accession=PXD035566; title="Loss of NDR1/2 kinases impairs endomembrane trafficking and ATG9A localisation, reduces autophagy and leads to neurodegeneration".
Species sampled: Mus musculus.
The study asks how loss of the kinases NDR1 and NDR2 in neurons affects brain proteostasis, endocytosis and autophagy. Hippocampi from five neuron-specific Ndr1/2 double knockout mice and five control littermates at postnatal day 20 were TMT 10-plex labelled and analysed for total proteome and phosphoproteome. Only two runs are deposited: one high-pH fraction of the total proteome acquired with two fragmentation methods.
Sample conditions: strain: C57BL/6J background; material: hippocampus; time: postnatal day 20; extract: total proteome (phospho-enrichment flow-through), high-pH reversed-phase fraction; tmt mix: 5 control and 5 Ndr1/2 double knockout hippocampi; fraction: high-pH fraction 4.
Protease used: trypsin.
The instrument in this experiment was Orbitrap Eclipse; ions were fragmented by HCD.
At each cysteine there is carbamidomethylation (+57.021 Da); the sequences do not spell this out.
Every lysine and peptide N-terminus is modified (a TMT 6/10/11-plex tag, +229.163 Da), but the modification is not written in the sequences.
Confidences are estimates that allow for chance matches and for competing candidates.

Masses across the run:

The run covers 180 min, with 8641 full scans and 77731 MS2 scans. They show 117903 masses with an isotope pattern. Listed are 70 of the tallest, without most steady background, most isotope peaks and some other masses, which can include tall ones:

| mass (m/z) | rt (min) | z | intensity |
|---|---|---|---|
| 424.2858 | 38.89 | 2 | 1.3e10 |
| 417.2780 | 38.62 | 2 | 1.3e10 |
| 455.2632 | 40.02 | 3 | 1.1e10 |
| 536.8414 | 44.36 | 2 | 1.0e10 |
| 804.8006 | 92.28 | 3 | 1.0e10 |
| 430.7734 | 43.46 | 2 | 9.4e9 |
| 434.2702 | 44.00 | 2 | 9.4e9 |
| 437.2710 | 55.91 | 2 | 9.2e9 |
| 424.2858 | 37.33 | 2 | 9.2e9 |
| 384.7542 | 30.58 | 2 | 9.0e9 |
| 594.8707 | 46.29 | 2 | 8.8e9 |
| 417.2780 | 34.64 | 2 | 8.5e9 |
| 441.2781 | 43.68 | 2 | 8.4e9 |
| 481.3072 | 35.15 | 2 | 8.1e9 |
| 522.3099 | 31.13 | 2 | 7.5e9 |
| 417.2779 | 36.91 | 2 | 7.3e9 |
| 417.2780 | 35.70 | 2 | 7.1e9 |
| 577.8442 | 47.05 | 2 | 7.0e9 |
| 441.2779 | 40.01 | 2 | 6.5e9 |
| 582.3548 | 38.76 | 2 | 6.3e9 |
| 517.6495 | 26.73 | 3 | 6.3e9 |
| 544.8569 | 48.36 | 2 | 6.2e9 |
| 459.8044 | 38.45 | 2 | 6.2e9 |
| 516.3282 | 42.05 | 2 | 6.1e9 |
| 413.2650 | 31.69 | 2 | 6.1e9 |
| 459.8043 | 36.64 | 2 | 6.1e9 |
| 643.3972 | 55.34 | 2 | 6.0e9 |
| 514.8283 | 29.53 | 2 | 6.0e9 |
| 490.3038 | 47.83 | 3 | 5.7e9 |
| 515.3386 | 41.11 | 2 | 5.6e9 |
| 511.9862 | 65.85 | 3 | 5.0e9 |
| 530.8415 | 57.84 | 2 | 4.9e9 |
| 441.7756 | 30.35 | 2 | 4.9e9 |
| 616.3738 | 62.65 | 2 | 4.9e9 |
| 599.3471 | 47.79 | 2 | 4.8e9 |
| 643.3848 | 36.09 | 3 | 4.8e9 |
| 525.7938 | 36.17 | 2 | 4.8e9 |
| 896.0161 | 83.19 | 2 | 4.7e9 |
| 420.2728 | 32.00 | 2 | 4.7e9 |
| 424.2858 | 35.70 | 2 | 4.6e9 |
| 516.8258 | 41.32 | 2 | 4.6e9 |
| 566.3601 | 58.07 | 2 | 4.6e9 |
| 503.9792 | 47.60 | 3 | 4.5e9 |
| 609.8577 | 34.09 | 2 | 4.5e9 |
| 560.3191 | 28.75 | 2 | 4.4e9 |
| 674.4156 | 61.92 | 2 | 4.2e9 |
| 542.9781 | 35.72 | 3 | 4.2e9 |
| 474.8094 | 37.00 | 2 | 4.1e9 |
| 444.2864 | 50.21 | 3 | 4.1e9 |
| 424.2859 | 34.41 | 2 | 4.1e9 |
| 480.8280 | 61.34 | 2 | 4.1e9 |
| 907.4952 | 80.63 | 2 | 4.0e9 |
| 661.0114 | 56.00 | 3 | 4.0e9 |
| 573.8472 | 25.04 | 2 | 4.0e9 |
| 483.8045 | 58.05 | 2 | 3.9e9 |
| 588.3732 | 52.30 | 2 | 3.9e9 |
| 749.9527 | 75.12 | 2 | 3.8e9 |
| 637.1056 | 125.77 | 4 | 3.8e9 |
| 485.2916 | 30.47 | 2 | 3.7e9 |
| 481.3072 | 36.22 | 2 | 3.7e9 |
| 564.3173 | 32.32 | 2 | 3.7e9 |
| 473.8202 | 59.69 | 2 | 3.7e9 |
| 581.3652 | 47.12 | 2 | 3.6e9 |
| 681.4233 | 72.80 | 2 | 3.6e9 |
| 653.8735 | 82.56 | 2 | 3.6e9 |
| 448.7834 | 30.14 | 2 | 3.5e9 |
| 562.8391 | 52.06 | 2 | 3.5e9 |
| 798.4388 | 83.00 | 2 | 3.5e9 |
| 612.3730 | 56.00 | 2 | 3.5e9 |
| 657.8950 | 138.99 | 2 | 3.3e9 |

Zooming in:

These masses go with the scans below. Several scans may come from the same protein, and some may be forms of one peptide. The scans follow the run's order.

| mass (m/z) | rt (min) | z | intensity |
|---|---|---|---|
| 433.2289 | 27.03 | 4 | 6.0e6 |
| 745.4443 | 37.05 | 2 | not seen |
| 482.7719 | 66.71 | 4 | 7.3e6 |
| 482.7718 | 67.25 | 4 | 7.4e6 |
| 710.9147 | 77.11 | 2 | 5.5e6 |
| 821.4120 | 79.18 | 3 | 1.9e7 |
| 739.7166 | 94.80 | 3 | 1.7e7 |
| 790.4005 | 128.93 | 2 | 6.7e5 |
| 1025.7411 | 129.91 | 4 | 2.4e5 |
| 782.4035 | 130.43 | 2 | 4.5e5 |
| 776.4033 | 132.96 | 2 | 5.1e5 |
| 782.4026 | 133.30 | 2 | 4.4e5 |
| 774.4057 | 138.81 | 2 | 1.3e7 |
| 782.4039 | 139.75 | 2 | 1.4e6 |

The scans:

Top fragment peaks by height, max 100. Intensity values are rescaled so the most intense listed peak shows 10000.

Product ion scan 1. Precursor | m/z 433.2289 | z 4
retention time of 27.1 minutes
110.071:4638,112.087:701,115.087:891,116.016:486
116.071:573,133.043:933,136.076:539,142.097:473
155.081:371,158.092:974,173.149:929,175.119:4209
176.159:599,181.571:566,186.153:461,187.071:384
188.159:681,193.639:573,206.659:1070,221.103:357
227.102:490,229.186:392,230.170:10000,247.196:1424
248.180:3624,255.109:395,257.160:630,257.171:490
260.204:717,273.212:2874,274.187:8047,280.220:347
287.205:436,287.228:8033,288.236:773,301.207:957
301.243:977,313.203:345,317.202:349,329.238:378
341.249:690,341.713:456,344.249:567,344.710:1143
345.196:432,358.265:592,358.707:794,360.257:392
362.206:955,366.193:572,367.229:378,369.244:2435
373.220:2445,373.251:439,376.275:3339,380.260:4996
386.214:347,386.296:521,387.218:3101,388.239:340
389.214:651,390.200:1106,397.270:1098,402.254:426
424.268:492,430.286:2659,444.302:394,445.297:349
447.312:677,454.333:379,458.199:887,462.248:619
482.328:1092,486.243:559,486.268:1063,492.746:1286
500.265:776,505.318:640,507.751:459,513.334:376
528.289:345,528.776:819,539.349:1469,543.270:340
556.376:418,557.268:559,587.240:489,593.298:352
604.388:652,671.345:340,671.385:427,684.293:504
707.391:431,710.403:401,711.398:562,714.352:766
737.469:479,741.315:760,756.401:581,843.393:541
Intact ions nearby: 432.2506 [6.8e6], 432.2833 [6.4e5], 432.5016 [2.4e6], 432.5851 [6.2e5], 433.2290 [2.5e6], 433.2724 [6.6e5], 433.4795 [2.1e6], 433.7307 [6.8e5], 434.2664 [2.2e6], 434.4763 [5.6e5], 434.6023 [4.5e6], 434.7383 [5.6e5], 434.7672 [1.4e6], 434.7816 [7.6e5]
Assignments:
y1	175.119
y2	274.187
y3	389.214
y6^2	366.193
y9^2	507.751
b1^2	193.639
b3	556.376
b4^2	358.707
b5^2	387.218
b7^2	500.265
b8^2	528.776
b9^2	593.298
b10^2	671.345
b11^3	486.243
y1-NH3	158.092
y2-NH3	257.160
y4-NH3	528.289
y6-NH3	714.352
y7-NH3	843.393
b2-NH3	482.328
b3-NH3	539.349
b5-NH3	756.401
int(GERD)	458.199
int(PEGERD)	684.293
immonium R-NH3	112.087
immonium C(cam)	133.043
tag ion	230.170
Shortlist:
1. RLGCGPEGERDVR	0.99

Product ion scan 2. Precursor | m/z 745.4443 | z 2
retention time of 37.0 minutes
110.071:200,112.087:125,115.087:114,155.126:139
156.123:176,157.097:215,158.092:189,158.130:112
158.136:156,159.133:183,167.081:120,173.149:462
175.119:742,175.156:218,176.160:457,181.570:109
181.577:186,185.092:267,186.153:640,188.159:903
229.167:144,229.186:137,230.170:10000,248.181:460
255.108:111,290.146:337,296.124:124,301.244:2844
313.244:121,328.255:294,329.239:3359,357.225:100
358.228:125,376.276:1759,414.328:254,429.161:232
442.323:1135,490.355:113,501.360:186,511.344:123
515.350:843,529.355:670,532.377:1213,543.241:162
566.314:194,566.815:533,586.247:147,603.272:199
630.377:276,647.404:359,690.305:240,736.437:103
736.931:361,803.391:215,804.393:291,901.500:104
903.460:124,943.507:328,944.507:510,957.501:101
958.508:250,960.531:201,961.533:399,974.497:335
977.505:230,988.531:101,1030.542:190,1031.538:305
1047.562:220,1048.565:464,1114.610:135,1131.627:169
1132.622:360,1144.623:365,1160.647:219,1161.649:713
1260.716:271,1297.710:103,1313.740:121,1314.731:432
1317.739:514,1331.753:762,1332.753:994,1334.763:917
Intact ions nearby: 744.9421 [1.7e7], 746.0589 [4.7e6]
Assignments:
y1	376.276
y2	532.377
y3	647.404
y6	960.531
y7	1047.562
y8	1160.647
b1	329.239
b2	442.323
b3	529.355
b7	957.501
y2-NH3	515.350
y3-NH3	630.377
y6-NH3	943.507
y7-NH3	1030.542
b3-H2O	511.344
a1	301.244
a2	414.328
a3	501.360
int(PSED)	429.161
immonium R-NH3	112.087
tag ion	230.170
y6-NH3 M+1	944.507
b7 M+1	958.508
y6 M+1	961.533
y7-NH3 M+1	1031.538
y7 M+1	1048.565
y8 M+1	1161.649
Shortlist:
1. VISPSEDRK isolated at M+1	0.99

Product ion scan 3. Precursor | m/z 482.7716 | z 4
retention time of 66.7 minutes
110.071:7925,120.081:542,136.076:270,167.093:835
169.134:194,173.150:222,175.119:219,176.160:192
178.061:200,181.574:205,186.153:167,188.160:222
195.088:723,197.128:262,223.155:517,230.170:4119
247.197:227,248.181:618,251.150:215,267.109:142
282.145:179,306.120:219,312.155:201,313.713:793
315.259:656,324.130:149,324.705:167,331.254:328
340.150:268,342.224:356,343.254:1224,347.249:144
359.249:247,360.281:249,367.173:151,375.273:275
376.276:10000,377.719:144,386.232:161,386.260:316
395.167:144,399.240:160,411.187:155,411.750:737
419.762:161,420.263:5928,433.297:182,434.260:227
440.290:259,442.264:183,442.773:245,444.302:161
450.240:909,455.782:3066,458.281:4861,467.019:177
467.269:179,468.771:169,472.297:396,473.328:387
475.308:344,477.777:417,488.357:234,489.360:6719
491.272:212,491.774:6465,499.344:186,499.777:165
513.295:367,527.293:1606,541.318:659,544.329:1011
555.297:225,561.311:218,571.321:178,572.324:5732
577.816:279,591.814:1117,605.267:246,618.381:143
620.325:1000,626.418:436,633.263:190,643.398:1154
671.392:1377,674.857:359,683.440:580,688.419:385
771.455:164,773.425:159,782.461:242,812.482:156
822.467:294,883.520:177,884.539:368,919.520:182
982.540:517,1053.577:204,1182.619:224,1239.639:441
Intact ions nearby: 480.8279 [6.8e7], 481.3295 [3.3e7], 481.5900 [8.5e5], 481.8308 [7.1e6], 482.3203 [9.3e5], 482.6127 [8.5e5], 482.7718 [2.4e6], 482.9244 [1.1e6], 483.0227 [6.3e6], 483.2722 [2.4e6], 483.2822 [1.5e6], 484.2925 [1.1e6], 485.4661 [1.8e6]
Assignments:
y1	376.276
y2	489.360
y3	626.418
y3^2	313.713
y4	683.440
y4^2	342.224
y5	812.482
b1	343.254
b2	458.281
b3	572.324
b4	671.392
y1-NH3	359.249
b3-NH3	555.297
a1	315.259
a3	544.329
a4	643.398
int(GH-CO)	167.093
int(GH)	195.088
int(HI-CO)	223.155
int(HI)	251.150
int(EGH-H2O)	306.120
int(EGH)	324.130
immonium H	110.071
tag ion	230.170
Shortlist:
1. LN[Deamidated]NVMLNSEGHIK	0.98

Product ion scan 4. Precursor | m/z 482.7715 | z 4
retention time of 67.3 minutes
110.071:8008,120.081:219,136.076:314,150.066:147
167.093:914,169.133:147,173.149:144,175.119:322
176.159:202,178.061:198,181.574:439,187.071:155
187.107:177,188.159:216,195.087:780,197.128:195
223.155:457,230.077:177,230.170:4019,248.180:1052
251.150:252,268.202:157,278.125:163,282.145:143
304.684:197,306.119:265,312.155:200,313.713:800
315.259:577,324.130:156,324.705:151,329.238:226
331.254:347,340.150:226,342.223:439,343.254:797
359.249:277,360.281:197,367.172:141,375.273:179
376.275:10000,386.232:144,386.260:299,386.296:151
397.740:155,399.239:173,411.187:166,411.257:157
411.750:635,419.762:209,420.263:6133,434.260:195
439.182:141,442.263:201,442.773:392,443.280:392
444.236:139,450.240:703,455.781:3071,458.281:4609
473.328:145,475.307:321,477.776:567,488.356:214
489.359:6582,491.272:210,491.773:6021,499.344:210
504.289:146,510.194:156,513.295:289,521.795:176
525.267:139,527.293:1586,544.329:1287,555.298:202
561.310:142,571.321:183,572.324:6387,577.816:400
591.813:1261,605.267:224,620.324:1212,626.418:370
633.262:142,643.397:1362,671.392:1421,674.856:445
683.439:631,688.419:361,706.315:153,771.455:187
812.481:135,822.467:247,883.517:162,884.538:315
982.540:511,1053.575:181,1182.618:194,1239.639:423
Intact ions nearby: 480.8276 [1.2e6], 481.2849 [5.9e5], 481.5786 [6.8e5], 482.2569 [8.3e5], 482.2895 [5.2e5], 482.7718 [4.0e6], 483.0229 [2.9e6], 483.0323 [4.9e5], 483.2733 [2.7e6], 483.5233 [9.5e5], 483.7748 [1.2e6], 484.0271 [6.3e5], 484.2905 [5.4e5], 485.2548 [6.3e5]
The same precursor as scan 3. Shared peaks include that scan's b4, y1, y2, y3, y3^2, y4, y4^2 and y5.
Assignments:
y1	376.275
y2	489.359
y3	626.418
y3^2	313.713
y4	683.439
y4^2	342.223
y5	812.481
b1	343.254
b2	458.281
b3	572.324
b4	671.392
y1-NH3	359.249
y5-H2O^2	397.740
b3-NH3	555.298
a1	315.259
a3	544.329
a4	643.397
int(GH-CO)	167.093
int(EG)	187.071
int(GH)	195.087
int(HI-CO)	223.155
int(N[Deamidated]N)	230.077
int(HI)	251.150
int(EGH-H2O)	306.119
int(EGH)	324.130
immonium H	110.071
tag ion	230.170
Shortlist:
1. LN[Deamidated]NVMLNSEGHIK	0.98

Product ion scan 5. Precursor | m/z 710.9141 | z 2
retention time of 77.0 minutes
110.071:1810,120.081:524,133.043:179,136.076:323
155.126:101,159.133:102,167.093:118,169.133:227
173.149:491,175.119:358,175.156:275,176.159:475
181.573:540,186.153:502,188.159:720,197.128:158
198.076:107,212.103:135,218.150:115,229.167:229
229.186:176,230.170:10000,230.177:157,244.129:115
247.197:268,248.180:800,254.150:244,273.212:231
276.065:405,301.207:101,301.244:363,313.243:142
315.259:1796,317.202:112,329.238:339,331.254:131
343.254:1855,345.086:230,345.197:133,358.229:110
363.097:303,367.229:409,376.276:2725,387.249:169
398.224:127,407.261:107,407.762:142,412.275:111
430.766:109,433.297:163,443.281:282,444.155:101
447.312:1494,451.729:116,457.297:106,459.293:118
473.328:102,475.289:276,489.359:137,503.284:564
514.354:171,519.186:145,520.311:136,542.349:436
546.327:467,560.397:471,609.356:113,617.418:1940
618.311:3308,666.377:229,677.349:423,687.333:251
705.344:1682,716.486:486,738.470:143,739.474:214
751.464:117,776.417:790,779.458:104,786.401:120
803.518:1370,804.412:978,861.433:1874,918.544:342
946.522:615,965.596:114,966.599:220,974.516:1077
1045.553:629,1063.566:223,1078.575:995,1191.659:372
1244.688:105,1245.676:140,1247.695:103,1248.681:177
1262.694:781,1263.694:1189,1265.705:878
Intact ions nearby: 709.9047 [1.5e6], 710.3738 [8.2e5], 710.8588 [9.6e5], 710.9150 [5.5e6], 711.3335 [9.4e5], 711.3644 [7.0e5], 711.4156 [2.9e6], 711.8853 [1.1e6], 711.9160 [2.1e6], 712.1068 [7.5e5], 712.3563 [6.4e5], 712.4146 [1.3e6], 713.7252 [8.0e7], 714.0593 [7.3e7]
Assignments:
y1	376.276
y2	447.312
y3	560.397
y4	617.418
y5	716.486
y6	803.518
y7	918.544
y8	1078.575
b1	343.254
b2	503.284
b3	618.311
b4	705.344
b5	804.412
b6	861.433
b7	974.516
b8	1045.553
b4-H2O	687.333
b5-H2O	786.401
a1	315.259
a2	475.289
a4	677.349
a5	776.417
a7	946.522
int(SVG)	244.129
int(CD)	276.065
int(CDS-H2O)	345.086
int(CDS)	363.097
immonium C(cam)	133.043
tag ion	230.170
Shortlist:
1. ICDSVGLAK	0.99

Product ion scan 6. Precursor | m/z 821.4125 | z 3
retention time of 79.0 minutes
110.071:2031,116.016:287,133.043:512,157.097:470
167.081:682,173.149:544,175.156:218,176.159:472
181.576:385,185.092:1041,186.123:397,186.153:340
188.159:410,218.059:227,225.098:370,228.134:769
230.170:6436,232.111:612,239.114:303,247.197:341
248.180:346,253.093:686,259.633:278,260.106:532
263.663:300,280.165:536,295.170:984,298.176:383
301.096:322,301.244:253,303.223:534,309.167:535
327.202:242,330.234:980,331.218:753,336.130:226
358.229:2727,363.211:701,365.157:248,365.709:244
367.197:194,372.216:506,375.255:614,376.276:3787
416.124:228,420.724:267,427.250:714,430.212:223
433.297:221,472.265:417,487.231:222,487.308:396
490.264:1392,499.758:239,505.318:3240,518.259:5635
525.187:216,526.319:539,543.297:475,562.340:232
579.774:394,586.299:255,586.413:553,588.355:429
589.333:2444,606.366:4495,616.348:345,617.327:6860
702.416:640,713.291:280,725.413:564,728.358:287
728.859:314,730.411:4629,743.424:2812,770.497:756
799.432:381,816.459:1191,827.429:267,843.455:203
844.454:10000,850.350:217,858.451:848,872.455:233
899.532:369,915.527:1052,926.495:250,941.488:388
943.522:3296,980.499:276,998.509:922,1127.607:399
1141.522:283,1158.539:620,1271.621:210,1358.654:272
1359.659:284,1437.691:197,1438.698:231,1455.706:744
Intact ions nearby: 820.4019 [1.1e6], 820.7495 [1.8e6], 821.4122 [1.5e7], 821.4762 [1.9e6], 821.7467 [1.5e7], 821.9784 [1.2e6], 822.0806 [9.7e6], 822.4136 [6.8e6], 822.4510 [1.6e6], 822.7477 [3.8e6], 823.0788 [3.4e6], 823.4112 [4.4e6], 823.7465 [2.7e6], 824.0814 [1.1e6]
Assignments:
y1	376.276
y2	505.318
y3	606.366
y4	743.424
y4^2	372.216
y5	858.451
b1	358.229
b2	518.259
b3	617.327
b4	730.411
b5	844.454
b6	943.522
b8	1127.607
y2-H2O	487.308
y3-H2O	588.355
y3-NH3^2	295.170
y4-H2O	725.413
y4-H2O^2	363.211
y5-H2O^2	420.724
y6-CH4SO	941.488
y7-CH4SO	998.509
y8-CH4SO	1158.539
y9-CH4SO	1271.621
y10-CH4SO	1358.654
y11-CH4SO	1455.706
b5-NH3	827.429
b6-NH3	926.495
a1	330.234
a2	490.264
a3	589.333
a4	702.416
a5	816.459
a6	915.527
int(PS-CO)	157.097
int(PS-H2O)	167.081
int(PS)	185.092
int(CG)	218.059
int(DH-CO)	225.098
int(IN)	228.134
int(CV-CO)	232.111
int(HT)	239.114
int(DH)	253.093
int(CV)	260.106
int(PSL-H2O)	280.165
int(PSL)	298.176
int(VIN)	327.202
int(CVIN)	487.231
immonium H	110.071
immonium C(cam)	133.043
tag ion	230.170
y10-CH4SO M+1	1359.659
Shortlist:
1. QCVINVPSLCGM[Oxidation]DHTEK	0.99

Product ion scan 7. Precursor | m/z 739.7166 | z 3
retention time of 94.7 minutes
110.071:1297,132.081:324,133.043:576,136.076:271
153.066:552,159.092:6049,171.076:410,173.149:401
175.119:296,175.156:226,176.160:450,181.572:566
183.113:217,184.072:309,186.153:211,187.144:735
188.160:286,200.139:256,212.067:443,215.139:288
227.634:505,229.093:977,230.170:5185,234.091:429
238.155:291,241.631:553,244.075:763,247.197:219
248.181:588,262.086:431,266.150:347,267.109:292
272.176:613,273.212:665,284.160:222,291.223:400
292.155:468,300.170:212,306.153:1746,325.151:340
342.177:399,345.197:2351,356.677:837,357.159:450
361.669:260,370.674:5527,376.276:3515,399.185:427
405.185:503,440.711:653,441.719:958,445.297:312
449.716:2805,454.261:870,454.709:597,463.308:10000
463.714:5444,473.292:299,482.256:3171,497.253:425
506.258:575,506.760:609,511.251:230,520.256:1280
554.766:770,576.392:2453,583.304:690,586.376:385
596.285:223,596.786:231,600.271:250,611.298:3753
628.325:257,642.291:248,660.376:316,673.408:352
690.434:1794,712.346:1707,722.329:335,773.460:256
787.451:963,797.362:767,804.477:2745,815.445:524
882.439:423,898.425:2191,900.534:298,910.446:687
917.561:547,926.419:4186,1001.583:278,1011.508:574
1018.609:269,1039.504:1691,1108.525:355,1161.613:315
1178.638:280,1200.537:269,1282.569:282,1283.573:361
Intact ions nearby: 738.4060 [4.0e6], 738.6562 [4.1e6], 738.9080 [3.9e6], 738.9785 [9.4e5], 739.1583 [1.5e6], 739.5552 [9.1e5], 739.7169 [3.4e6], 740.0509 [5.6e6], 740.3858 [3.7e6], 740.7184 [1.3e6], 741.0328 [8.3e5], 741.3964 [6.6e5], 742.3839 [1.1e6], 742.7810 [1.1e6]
Assignments:
y1	376.276
y2	463.308
y3	576.392
y4	690.434
y5	804.477
y6	917.561
y7	1018.609
y8	1178.638
b1	345.197
b2	482.256
b2^2	241.631
b3	611.298
b3^2	306.153
b4^2	370.674
b5	926.419
b5^2	463.714
b6	1039.504
b6^2	520.256
b7^2	600.271
y2-H2O	445.297
y4-NH3	673.408
y5-NH3	787.451
y6-NH3	900.534
y7-NH3	1001.583
y8-NH3	1161.613
b4-H2O	722.329
b4-H2O^2	361.669
b5-H2O^2	454.709
b6-H2O^2	511.251
b8-H2O	1282.569
a2	454.261
a3	583.304
a5	898.425
a6	1011.508
int(TI-CO)	187.144
int(TI)	215.139
int(NN)	229.093
int(CT-CO)	234.091
int(CT-H2O)	244.075
int(CT)	262.086
int(HE)	267.109
int(WI-CO)	272.176
int(WI)	300.170
int(INN)	342.177
immonium H	110.071
immonium C(cam)	133.043
immonium W	159.092
tag ion	230.170
b8-H2O M+1	1283.573
Shortlist:
1. DHEEWICTINNISK	0.99

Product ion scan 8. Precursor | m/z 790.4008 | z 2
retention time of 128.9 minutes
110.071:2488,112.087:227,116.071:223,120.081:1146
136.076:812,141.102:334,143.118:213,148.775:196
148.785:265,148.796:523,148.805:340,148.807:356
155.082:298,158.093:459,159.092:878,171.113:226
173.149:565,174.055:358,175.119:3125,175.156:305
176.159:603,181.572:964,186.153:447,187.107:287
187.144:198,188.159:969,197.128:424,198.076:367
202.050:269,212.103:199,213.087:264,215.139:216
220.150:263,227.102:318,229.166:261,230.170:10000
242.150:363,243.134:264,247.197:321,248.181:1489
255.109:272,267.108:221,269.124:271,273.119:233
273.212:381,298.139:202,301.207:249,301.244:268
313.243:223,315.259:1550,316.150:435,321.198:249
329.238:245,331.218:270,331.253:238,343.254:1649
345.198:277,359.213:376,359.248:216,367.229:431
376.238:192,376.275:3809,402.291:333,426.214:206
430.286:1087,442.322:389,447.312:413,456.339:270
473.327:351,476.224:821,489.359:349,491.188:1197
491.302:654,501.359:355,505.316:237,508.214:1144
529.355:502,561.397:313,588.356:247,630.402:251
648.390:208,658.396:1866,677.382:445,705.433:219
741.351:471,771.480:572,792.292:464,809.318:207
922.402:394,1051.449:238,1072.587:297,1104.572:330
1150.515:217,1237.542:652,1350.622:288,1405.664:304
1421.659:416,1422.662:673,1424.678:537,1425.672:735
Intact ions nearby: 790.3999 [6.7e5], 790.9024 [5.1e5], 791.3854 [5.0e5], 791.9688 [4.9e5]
Assignments:
y1	175.119
y3	508.214
y5	809.318
y6	922.402
y7	1051.449
y8	1150.515
y9	1237.542
b1	343.254
b2	430.286
b3	529.355
b4	658.396
b5	771.480
b7	1072.587
y1-NH3	158.093
y2-NH3	273.119
y3-NH3	491.188
y5-NH3	792.292
a1	315.259
a2	402.291
a3	501.359
a4	630.402
int(SVE-H2O)	298.139
int(SVE)	316.150
immonium R-NH3	112.087
immonium W	159.092
tag ion	230.170
Shortlist:
1. LSVEIWDW[Dioxidation]DR	0.85

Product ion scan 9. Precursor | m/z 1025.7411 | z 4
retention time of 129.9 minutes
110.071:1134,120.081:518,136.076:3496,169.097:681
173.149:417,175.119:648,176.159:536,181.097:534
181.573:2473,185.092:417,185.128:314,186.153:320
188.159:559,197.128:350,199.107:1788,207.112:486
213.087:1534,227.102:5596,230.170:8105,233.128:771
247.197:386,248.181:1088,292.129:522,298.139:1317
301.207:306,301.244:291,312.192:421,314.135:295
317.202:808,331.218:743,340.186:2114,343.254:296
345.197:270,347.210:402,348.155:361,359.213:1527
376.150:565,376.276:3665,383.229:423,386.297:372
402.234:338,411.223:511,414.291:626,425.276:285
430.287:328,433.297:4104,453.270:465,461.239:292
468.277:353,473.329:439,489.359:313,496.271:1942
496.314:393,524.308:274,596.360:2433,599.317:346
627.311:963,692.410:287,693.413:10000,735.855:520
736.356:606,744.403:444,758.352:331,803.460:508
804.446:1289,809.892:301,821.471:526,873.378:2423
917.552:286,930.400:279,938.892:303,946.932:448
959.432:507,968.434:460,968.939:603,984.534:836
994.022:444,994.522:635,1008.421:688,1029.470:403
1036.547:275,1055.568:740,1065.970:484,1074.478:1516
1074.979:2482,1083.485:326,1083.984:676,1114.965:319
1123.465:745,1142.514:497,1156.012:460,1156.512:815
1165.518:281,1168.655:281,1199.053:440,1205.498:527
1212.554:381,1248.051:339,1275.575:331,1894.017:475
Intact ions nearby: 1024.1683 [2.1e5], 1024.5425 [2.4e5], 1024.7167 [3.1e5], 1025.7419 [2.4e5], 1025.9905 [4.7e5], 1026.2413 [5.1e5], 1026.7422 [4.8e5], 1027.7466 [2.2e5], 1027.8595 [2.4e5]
Assignments:
y1	376.276
y2	433.297
y3	596.360
y4	693.413
y4^2	347.210
y5	821.471
y6	984.534
y7	1055.568
y8	1168.655
b1	359.213
b2	496.271
b3	627.311
b4	758.352
b5	873.378
b6	930.400
b7	1029.470
b17^2	1123.465
y5-NH3	804.446
b11-H3PO4^2	735.855
b15-H3PO4^2	968.434
b15-H2O^2	1008.421
b17-H3PO4^2	1074.478
b18-H3PO4^2	1156.012
b19-H3PO4^2	1212.554
a1	331.218
a2	468.277
a3	599.317
int(AP)	169.097
int(TP-H2O)	181.097
int(PD-CO)	185.092
int(IA)	185.128
int(TP)	199.107
int(PD)	213.087
int(PE)	227.102
int(YQ)	292.129
int(APE)	298.139
int(TPD)	314.135
int(PEI)	340.186
int(PDY)	376.150
int(IAPE)	411.223
int(PEII)	453.270
int(PEIIA)	524.308
immonium H	110.071
immonium F	120.081
immonium Y	136.076
tag ion	230.170
b11-H3PO4^2 M+1	736.356
b15-H3PO4^2 M+1	968.939
b17-H3PO4^2 M+1	1074.979
b18-H3PO4^2 M+1	1156.512
Shortlist:
1. EHMMDGVTTRT[Phospho]FCGTPDYIAPEIIAYQPYGK	0.30
2. EHMMDGVTT[Phospho]RTFCGTPDYIAPEIIAYQPYGK	0.30
3. EHMMDGVT[Phospho]TRTFCGTPDYIAPEIIAYQPYGK	0.30
4. EHMMDGVTTRTFCGT[Phospho]PDYIAPEIIAYQPYGK	0.10
The peaks do not settle the modification site.

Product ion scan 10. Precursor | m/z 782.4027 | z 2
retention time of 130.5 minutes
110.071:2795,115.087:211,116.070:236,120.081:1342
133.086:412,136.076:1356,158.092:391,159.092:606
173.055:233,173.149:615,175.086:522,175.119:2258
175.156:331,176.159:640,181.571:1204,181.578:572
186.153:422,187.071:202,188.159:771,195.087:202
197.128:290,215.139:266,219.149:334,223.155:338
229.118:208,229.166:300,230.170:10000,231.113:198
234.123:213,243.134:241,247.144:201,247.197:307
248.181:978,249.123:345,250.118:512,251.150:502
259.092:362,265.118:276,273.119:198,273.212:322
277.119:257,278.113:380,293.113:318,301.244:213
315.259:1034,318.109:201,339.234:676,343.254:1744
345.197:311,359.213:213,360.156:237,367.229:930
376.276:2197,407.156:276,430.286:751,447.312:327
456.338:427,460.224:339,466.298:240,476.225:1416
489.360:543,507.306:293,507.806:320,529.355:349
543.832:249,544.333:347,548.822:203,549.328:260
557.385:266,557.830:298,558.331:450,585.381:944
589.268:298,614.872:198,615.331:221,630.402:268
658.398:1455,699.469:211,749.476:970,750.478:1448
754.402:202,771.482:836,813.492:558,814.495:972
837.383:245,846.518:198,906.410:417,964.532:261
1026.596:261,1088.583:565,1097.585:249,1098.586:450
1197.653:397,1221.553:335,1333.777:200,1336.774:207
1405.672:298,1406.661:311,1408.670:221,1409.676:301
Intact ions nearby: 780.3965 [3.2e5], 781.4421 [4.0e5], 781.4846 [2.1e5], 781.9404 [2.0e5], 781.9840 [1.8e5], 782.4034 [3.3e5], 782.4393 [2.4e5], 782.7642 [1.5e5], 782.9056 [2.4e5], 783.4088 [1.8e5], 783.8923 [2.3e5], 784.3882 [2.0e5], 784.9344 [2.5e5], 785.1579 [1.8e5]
Relative to scan 8, the neutral mass is about 16.00 Da lighter. The peaks in common include that scan's b1, b2, b3, b4, b5 and y1. Moved by the same mass: that scan's y6 to 906.410, y9 to 1221.553.
Assignments:
y1	175.119
y3	476.225
y6	906.410
y9	1221.553
b1	343.254
b2	430.286
b3	529.355
b4	658.398
b5	771.482
b7	1088.583
y1-NH3	158.092
y2-NH3	273.119
a1	315.259
a4	630.402
immonium W	159.092
tag ion	230.170
Shortlist:
1. LSVEIW[Oxidation]DWDR	0.75

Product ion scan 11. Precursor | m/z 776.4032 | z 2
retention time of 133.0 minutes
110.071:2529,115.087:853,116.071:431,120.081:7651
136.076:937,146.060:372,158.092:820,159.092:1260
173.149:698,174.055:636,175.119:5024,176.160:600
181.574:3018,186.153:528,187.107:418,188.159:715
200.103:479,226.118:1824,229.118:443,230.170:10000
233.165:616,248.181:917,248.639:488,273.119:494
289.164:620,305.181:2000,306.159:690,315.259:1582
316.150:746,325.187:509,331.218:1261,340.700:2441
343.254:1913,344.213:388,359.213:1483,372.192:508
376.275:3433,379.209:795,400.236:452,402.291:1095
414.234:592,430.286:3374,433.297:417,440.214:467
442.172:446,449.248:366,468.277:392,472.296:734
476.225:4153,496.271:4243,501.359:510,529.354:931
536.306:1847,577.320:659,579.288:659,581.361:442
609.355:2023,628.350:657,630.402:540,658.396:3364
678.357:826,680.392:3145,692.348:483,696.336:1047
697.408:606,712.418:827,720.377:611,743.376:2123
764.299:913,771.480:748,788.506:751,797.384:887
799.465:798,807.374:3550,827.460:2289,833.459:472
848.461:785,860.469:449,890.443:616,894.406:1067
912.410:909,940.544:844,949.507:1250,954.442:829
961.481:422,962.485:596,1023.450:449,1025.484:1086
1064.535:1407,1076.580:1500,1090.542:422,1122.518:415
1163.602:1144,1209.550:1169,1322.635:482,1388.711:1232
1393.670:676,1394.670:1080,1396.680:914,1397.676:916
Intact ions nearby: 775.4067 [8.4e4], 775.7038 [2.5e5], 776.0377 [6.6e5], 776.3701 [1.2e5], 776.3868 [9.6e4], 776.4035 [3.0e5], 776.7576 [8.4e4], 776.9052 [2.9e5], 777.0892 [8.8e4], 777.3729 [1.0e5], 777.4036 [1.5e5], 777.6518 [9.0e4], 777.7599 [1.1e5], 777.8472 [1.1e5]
Against scan 8, the neutral mass is about 28.00 Da lighter. Recurring here: scan 8's b1, b2, b3, b4, b5 and y1. Shifted by that mass: that scan's y6 to 894.406, y7 to 1023.450, y8 to 1122.518, y9 to 1209.550.
Assignments:
y1	175.119
y3	476.225
y6	894.406
y7	1023.450
y8	1122.518
y9	1209.550
b1	343.254
b2	430.286
b3	529.354
b4	658.396
b5	771.480
b7	1076.580
y1-NH3	158.092
y2-NH3	273.119
y5-NH3	764.299
a1	315.259
a2	402.291
a3	501.359
a4	630.402
int(SVE)	316.150
immonium W	159.092
tag ion	230.170
Shortlist:
1. LSVEIW[Trp->Kynurenin]DWDR	0.90

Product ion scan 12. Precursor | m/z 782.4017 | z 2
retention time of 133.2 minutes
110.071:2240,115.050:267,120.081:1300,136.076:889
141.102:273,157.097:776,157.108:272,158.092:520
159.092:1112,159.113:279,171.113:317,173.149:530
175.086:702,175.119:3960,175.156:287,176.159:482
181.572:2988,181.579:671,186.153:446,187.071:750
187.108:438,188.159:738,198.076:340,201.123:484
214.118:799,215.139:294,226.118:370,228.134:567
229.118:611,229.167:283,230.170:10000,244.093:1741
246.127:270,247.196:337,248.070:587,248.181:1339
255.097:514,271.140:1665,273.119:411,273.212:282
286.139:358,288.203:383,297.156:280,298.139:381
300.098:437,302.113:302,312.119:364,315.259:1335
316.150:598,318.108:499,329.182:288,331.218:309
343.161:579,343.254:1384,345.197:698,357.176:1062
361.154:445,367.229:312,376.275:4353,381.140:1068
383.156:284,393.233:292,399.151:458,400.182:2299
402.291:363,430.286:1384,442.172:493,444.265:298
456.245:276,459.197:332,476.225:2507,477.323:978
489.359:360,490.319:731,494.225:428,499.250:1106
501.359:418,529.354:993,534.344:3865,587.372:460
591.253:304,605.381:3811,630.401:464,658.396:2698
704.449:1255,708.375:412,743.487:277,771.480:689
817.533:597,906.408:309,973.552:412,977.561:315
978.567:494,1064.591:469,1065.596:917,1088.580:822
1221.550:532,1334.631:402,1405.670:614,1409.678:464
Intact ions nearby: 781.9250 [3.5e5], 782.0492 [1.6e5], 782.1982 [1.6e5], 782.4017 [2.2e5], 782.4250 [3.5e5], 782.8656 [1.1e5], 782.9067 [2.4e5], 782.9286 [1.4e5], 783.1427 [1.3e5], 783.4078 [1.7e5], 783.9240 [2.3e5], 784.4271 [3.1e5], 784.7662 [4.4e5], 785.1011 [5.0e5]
Relative to scan 11, the neutral mass is about 12.00 Da heavier. Recurring here: that scan's b1, b2, b3, b4, b5, y1 and y3. Moved by the same mass: that scan's b7 to 1088.580, y6 to 906.408, y9 to 1221.550.
Assignments:
y1	175.119
y3	476.225
y4	591.253
y6	906.408
y9	1221.550
b1	343.254
b2	430.286
b3	529.354
b4	658.396
b5	771.480
b6	973.552
b7	1088.580
y1-H2O	157.108
y1-NH3	158.092
y2-NH3	273.119
y3-NH3	459.197
a1	315.259
a2	402.291
a3	501.359
a4	630.401
a5	743.487
int(SVE-H2O)	298.139
int(SVE)	316.150
immonium W	159.092
tag ion	230.170
Shortlist:
1. LSVEIW[Oxidation]DWDR	0.90

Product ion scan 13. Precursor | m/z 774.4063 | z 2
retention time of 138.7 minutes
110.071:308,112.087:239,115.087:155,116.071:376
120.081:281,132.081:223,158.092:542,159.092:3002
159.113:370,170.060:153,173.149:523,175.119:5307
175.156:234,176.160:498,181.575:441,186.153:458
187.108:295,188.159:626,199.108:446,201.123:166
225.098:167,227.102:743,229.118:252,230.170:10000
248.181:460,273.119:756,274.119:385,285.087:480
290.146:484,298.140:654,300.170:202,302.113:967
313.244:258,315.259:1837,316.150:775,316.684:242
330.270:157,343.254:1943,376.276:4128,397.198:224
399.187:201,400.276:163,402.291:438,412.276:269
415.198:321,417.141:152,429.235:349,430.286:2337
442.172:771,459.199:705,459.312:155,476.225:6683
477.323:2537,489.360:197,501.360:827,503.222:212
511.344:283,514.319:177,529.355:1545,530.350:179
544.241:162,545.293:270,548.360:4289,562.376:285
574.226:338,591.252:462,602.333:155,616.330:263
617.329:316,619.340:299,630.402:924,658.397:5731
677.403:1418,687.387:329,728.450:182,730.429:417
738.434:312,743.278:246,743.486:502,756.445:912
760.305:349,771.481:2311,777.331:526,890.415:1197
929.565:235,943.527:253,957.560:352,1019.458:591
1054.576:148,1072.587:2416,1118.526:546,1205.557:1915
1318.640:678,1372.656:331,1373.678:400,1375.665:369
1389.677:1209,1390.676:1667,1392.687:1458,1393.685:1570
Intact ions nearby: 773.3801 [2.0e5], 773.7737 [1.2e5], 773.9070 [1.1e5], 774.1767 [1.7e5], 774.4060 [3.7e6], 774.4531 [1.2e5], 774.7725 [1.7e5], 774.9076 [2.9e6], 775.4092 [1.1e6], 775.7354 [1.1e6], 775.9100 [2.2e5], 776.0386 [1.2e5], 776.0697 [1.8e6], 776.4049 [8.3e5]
Relative to scan 11, this peptide measures about 3.99 Da lighter. The peaks in common include scan 11's b1, b2, b3, b4, b5, y1 and y3. Shifted by that mass: scan 11's b7 to 1072.587, y6 to 890.415, y7 to 1019.458, y8 to 1118.526, y9 to 1205.557.
Assignments:
y1	175.119
y2	290.146
y3	476.225
y4	591.252
y5	777.331
y6	890.415
y7	1019.458
y8	1118.526
y9	1205.557
b1	343.254
b2	430.286
b3	529.355
b4	658.397
b5	771.481
b6	957.560
b7	1072.587
y1-NH3	158.092
y2-NH3	273.119
y3-NH3	459.199
y4-NH3	574.226
y5-NH3	760.305
b2-H2O	412.276
b3-H2O	511.344
b7-H2O	1054.576
a1	315.259
a2	402.291
a3	501.360
a4	630.402
a5	743.486
a6	929.565
int(SV-CO)	159.113
int(SV)	187.108
int(VE-CO)	201.123
int(VE)	229.118
int(WD-CO)	274.119
int(SVE-H2O)	298.140
int(IW)	300.170
int(WD)	302.113
int(SVE)	316.150
int(IWD)	415.198
int(DWD)	417.141
int(SVEI)	429.235
int(EIWD)	544.241
immonium R-NH3	112.087
immonium W	159.092
tag ion	230.170
Shortlist:
1. LSVEIWDWDR	0.99

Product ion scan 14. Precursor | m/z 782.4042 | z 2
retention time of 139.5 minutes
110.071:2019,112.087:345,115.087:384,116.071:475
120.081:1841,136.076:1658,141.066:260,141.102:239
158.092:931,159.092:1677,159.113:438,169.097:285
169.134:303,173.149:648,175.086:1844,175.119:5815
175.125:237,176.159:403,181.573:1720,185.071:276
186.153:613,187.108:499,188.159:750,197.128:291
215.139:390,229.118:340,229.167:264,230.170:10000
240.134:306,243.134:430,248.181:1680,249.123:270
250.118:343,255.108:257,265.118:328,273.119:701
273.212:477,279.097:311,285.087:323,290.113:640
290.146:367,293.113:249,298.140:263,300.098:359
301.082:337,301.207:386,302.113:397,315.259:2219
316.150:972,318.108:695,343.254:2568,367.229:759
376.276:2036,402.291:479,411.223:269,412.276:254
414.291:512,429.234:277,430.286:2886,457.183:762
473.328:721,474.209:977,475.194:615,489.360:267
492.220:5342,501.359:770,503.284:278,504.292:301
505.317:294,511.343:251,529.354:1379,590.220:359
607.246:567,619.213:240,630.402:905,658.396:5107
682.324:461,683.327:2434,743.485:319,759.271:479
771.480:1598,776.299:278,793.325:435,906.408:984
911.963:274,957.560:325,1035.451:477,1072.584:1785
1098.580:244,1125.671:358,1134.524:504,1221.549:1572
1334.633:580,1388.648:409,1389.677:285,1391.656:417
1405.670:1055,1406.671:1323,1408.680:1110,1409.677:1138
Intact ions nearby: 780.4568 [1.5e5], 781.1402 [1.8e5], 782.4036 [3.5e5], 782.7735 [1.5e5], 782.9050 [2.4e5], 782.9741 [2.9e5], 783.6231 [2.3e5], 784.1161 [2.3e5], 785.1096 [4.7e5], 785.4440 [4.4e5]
Same precursor as scan 12, but 6 min later. A modification may sit on another residue here, which would move the fragments between the two sites. Shared peaks include scan 12's b1, b2, b3, b4, b5, y1, y6 and y9.
Assignments:
y1	175.119
y2	290.146
y3	492.220
y4	607.246
y5	793.325
y6	906.408
y7	1035.451
y8	1134.524
y9	1221.549
b1	343.254
b2	430.286
b3	529.354
b4	658.396
b5	771.480
b6	957.560
b7	1072.584
b9	1389.677
y1-NH3	158.092
y2-NH3	273.119
y3-H2O	474.209
y3-NH3	475.194
y4-NH3	590.220
y5-NH3	776.299
b2-H2O	412.276
b3-H2O	511.343
a1	315.259
a2	402.291
a3	501.359
a4	630.402
a5	743.485
int(SV-CO)	159.113
int(SV-H2O)	169.097
int(SV)	187.108
int(EI-CO)	215.139
int(VE)	229.118
int(EI)	243.134
int(DW[Oxidation]-CO)	290.113
int(SVE-H2O)	298.140
int(WD)	302.113
int(SVE)	316.150
int(DW[Oxidation])	318.108
int(SVEI)	429.234
int(WDW[Oxidation]D)	619.213
immonium R-NH3	112.087
immonium W	159.092
tag ion	230.170
Shortlist:
1. LSVEIWDW[Oxidation]DR	0.90

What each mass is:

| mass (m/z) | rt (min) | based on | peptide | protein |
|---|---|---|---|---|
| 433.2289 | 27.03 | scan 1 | RLGCGPEGERDVR | Prkca |
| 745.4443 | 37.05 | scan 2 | VISPSEDRK isolated at M+1 | Prkca |
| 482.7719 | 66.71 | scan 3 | LN[Deamidated]NVMLNSEGHIK | Prkca |
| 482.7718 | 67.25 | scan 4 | LN[Deamidated]NVMLNSEGHIK | Prkca |
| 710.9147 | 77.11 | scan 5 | ICDSVGLAK | Appl1 |
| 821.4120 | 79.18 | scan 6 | QCVINVPSLCGM[Oxidation]DHTEK | a variant or close relative of Prkca |
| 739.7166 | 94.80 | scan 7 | DHEEWICTINNISK | Appl1 |
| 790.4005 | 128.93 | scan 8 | LSVEIWDW[Dioxidation]DR | Prkca |
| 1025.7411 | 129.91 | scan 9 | EHMMDGVTTRT[Phospho]FCGTPDYIAPEIIAYQPYGK (site uncertain) | Prkca |
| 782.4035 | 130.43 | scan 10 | LSVEIW[Oxidation]DWDR (uncertain) | Prkca, if the peptide is right |
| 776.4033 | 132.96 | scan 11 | LSVEIW[Trp->Kynurenin]DWDR | Prkca |
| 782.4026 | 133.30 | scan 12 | LSVEIW[Oxidation]DWDR | Prkca |
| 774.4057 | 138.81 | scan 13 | LSVEIWDWDR | Prkca |
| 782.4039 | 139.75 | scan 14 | LSVEIWDW[Oxidation]DR | Prkca |

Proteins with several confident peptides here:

- Scans 1, 2, 3, 4, 6, 8, 9, 11, 12, 13 and 14: 6 peptides of Protein kinase C alpha type (Prkca, P20444) or of its close relatives. Scan 10 may belong here too.
- Scans 5 and 7: 2 peptides of DCC-interacting protein 13-alpha (Appl1, Q8K3H0). These scans cover residues 362-375 and 614-622 of its 707 residues.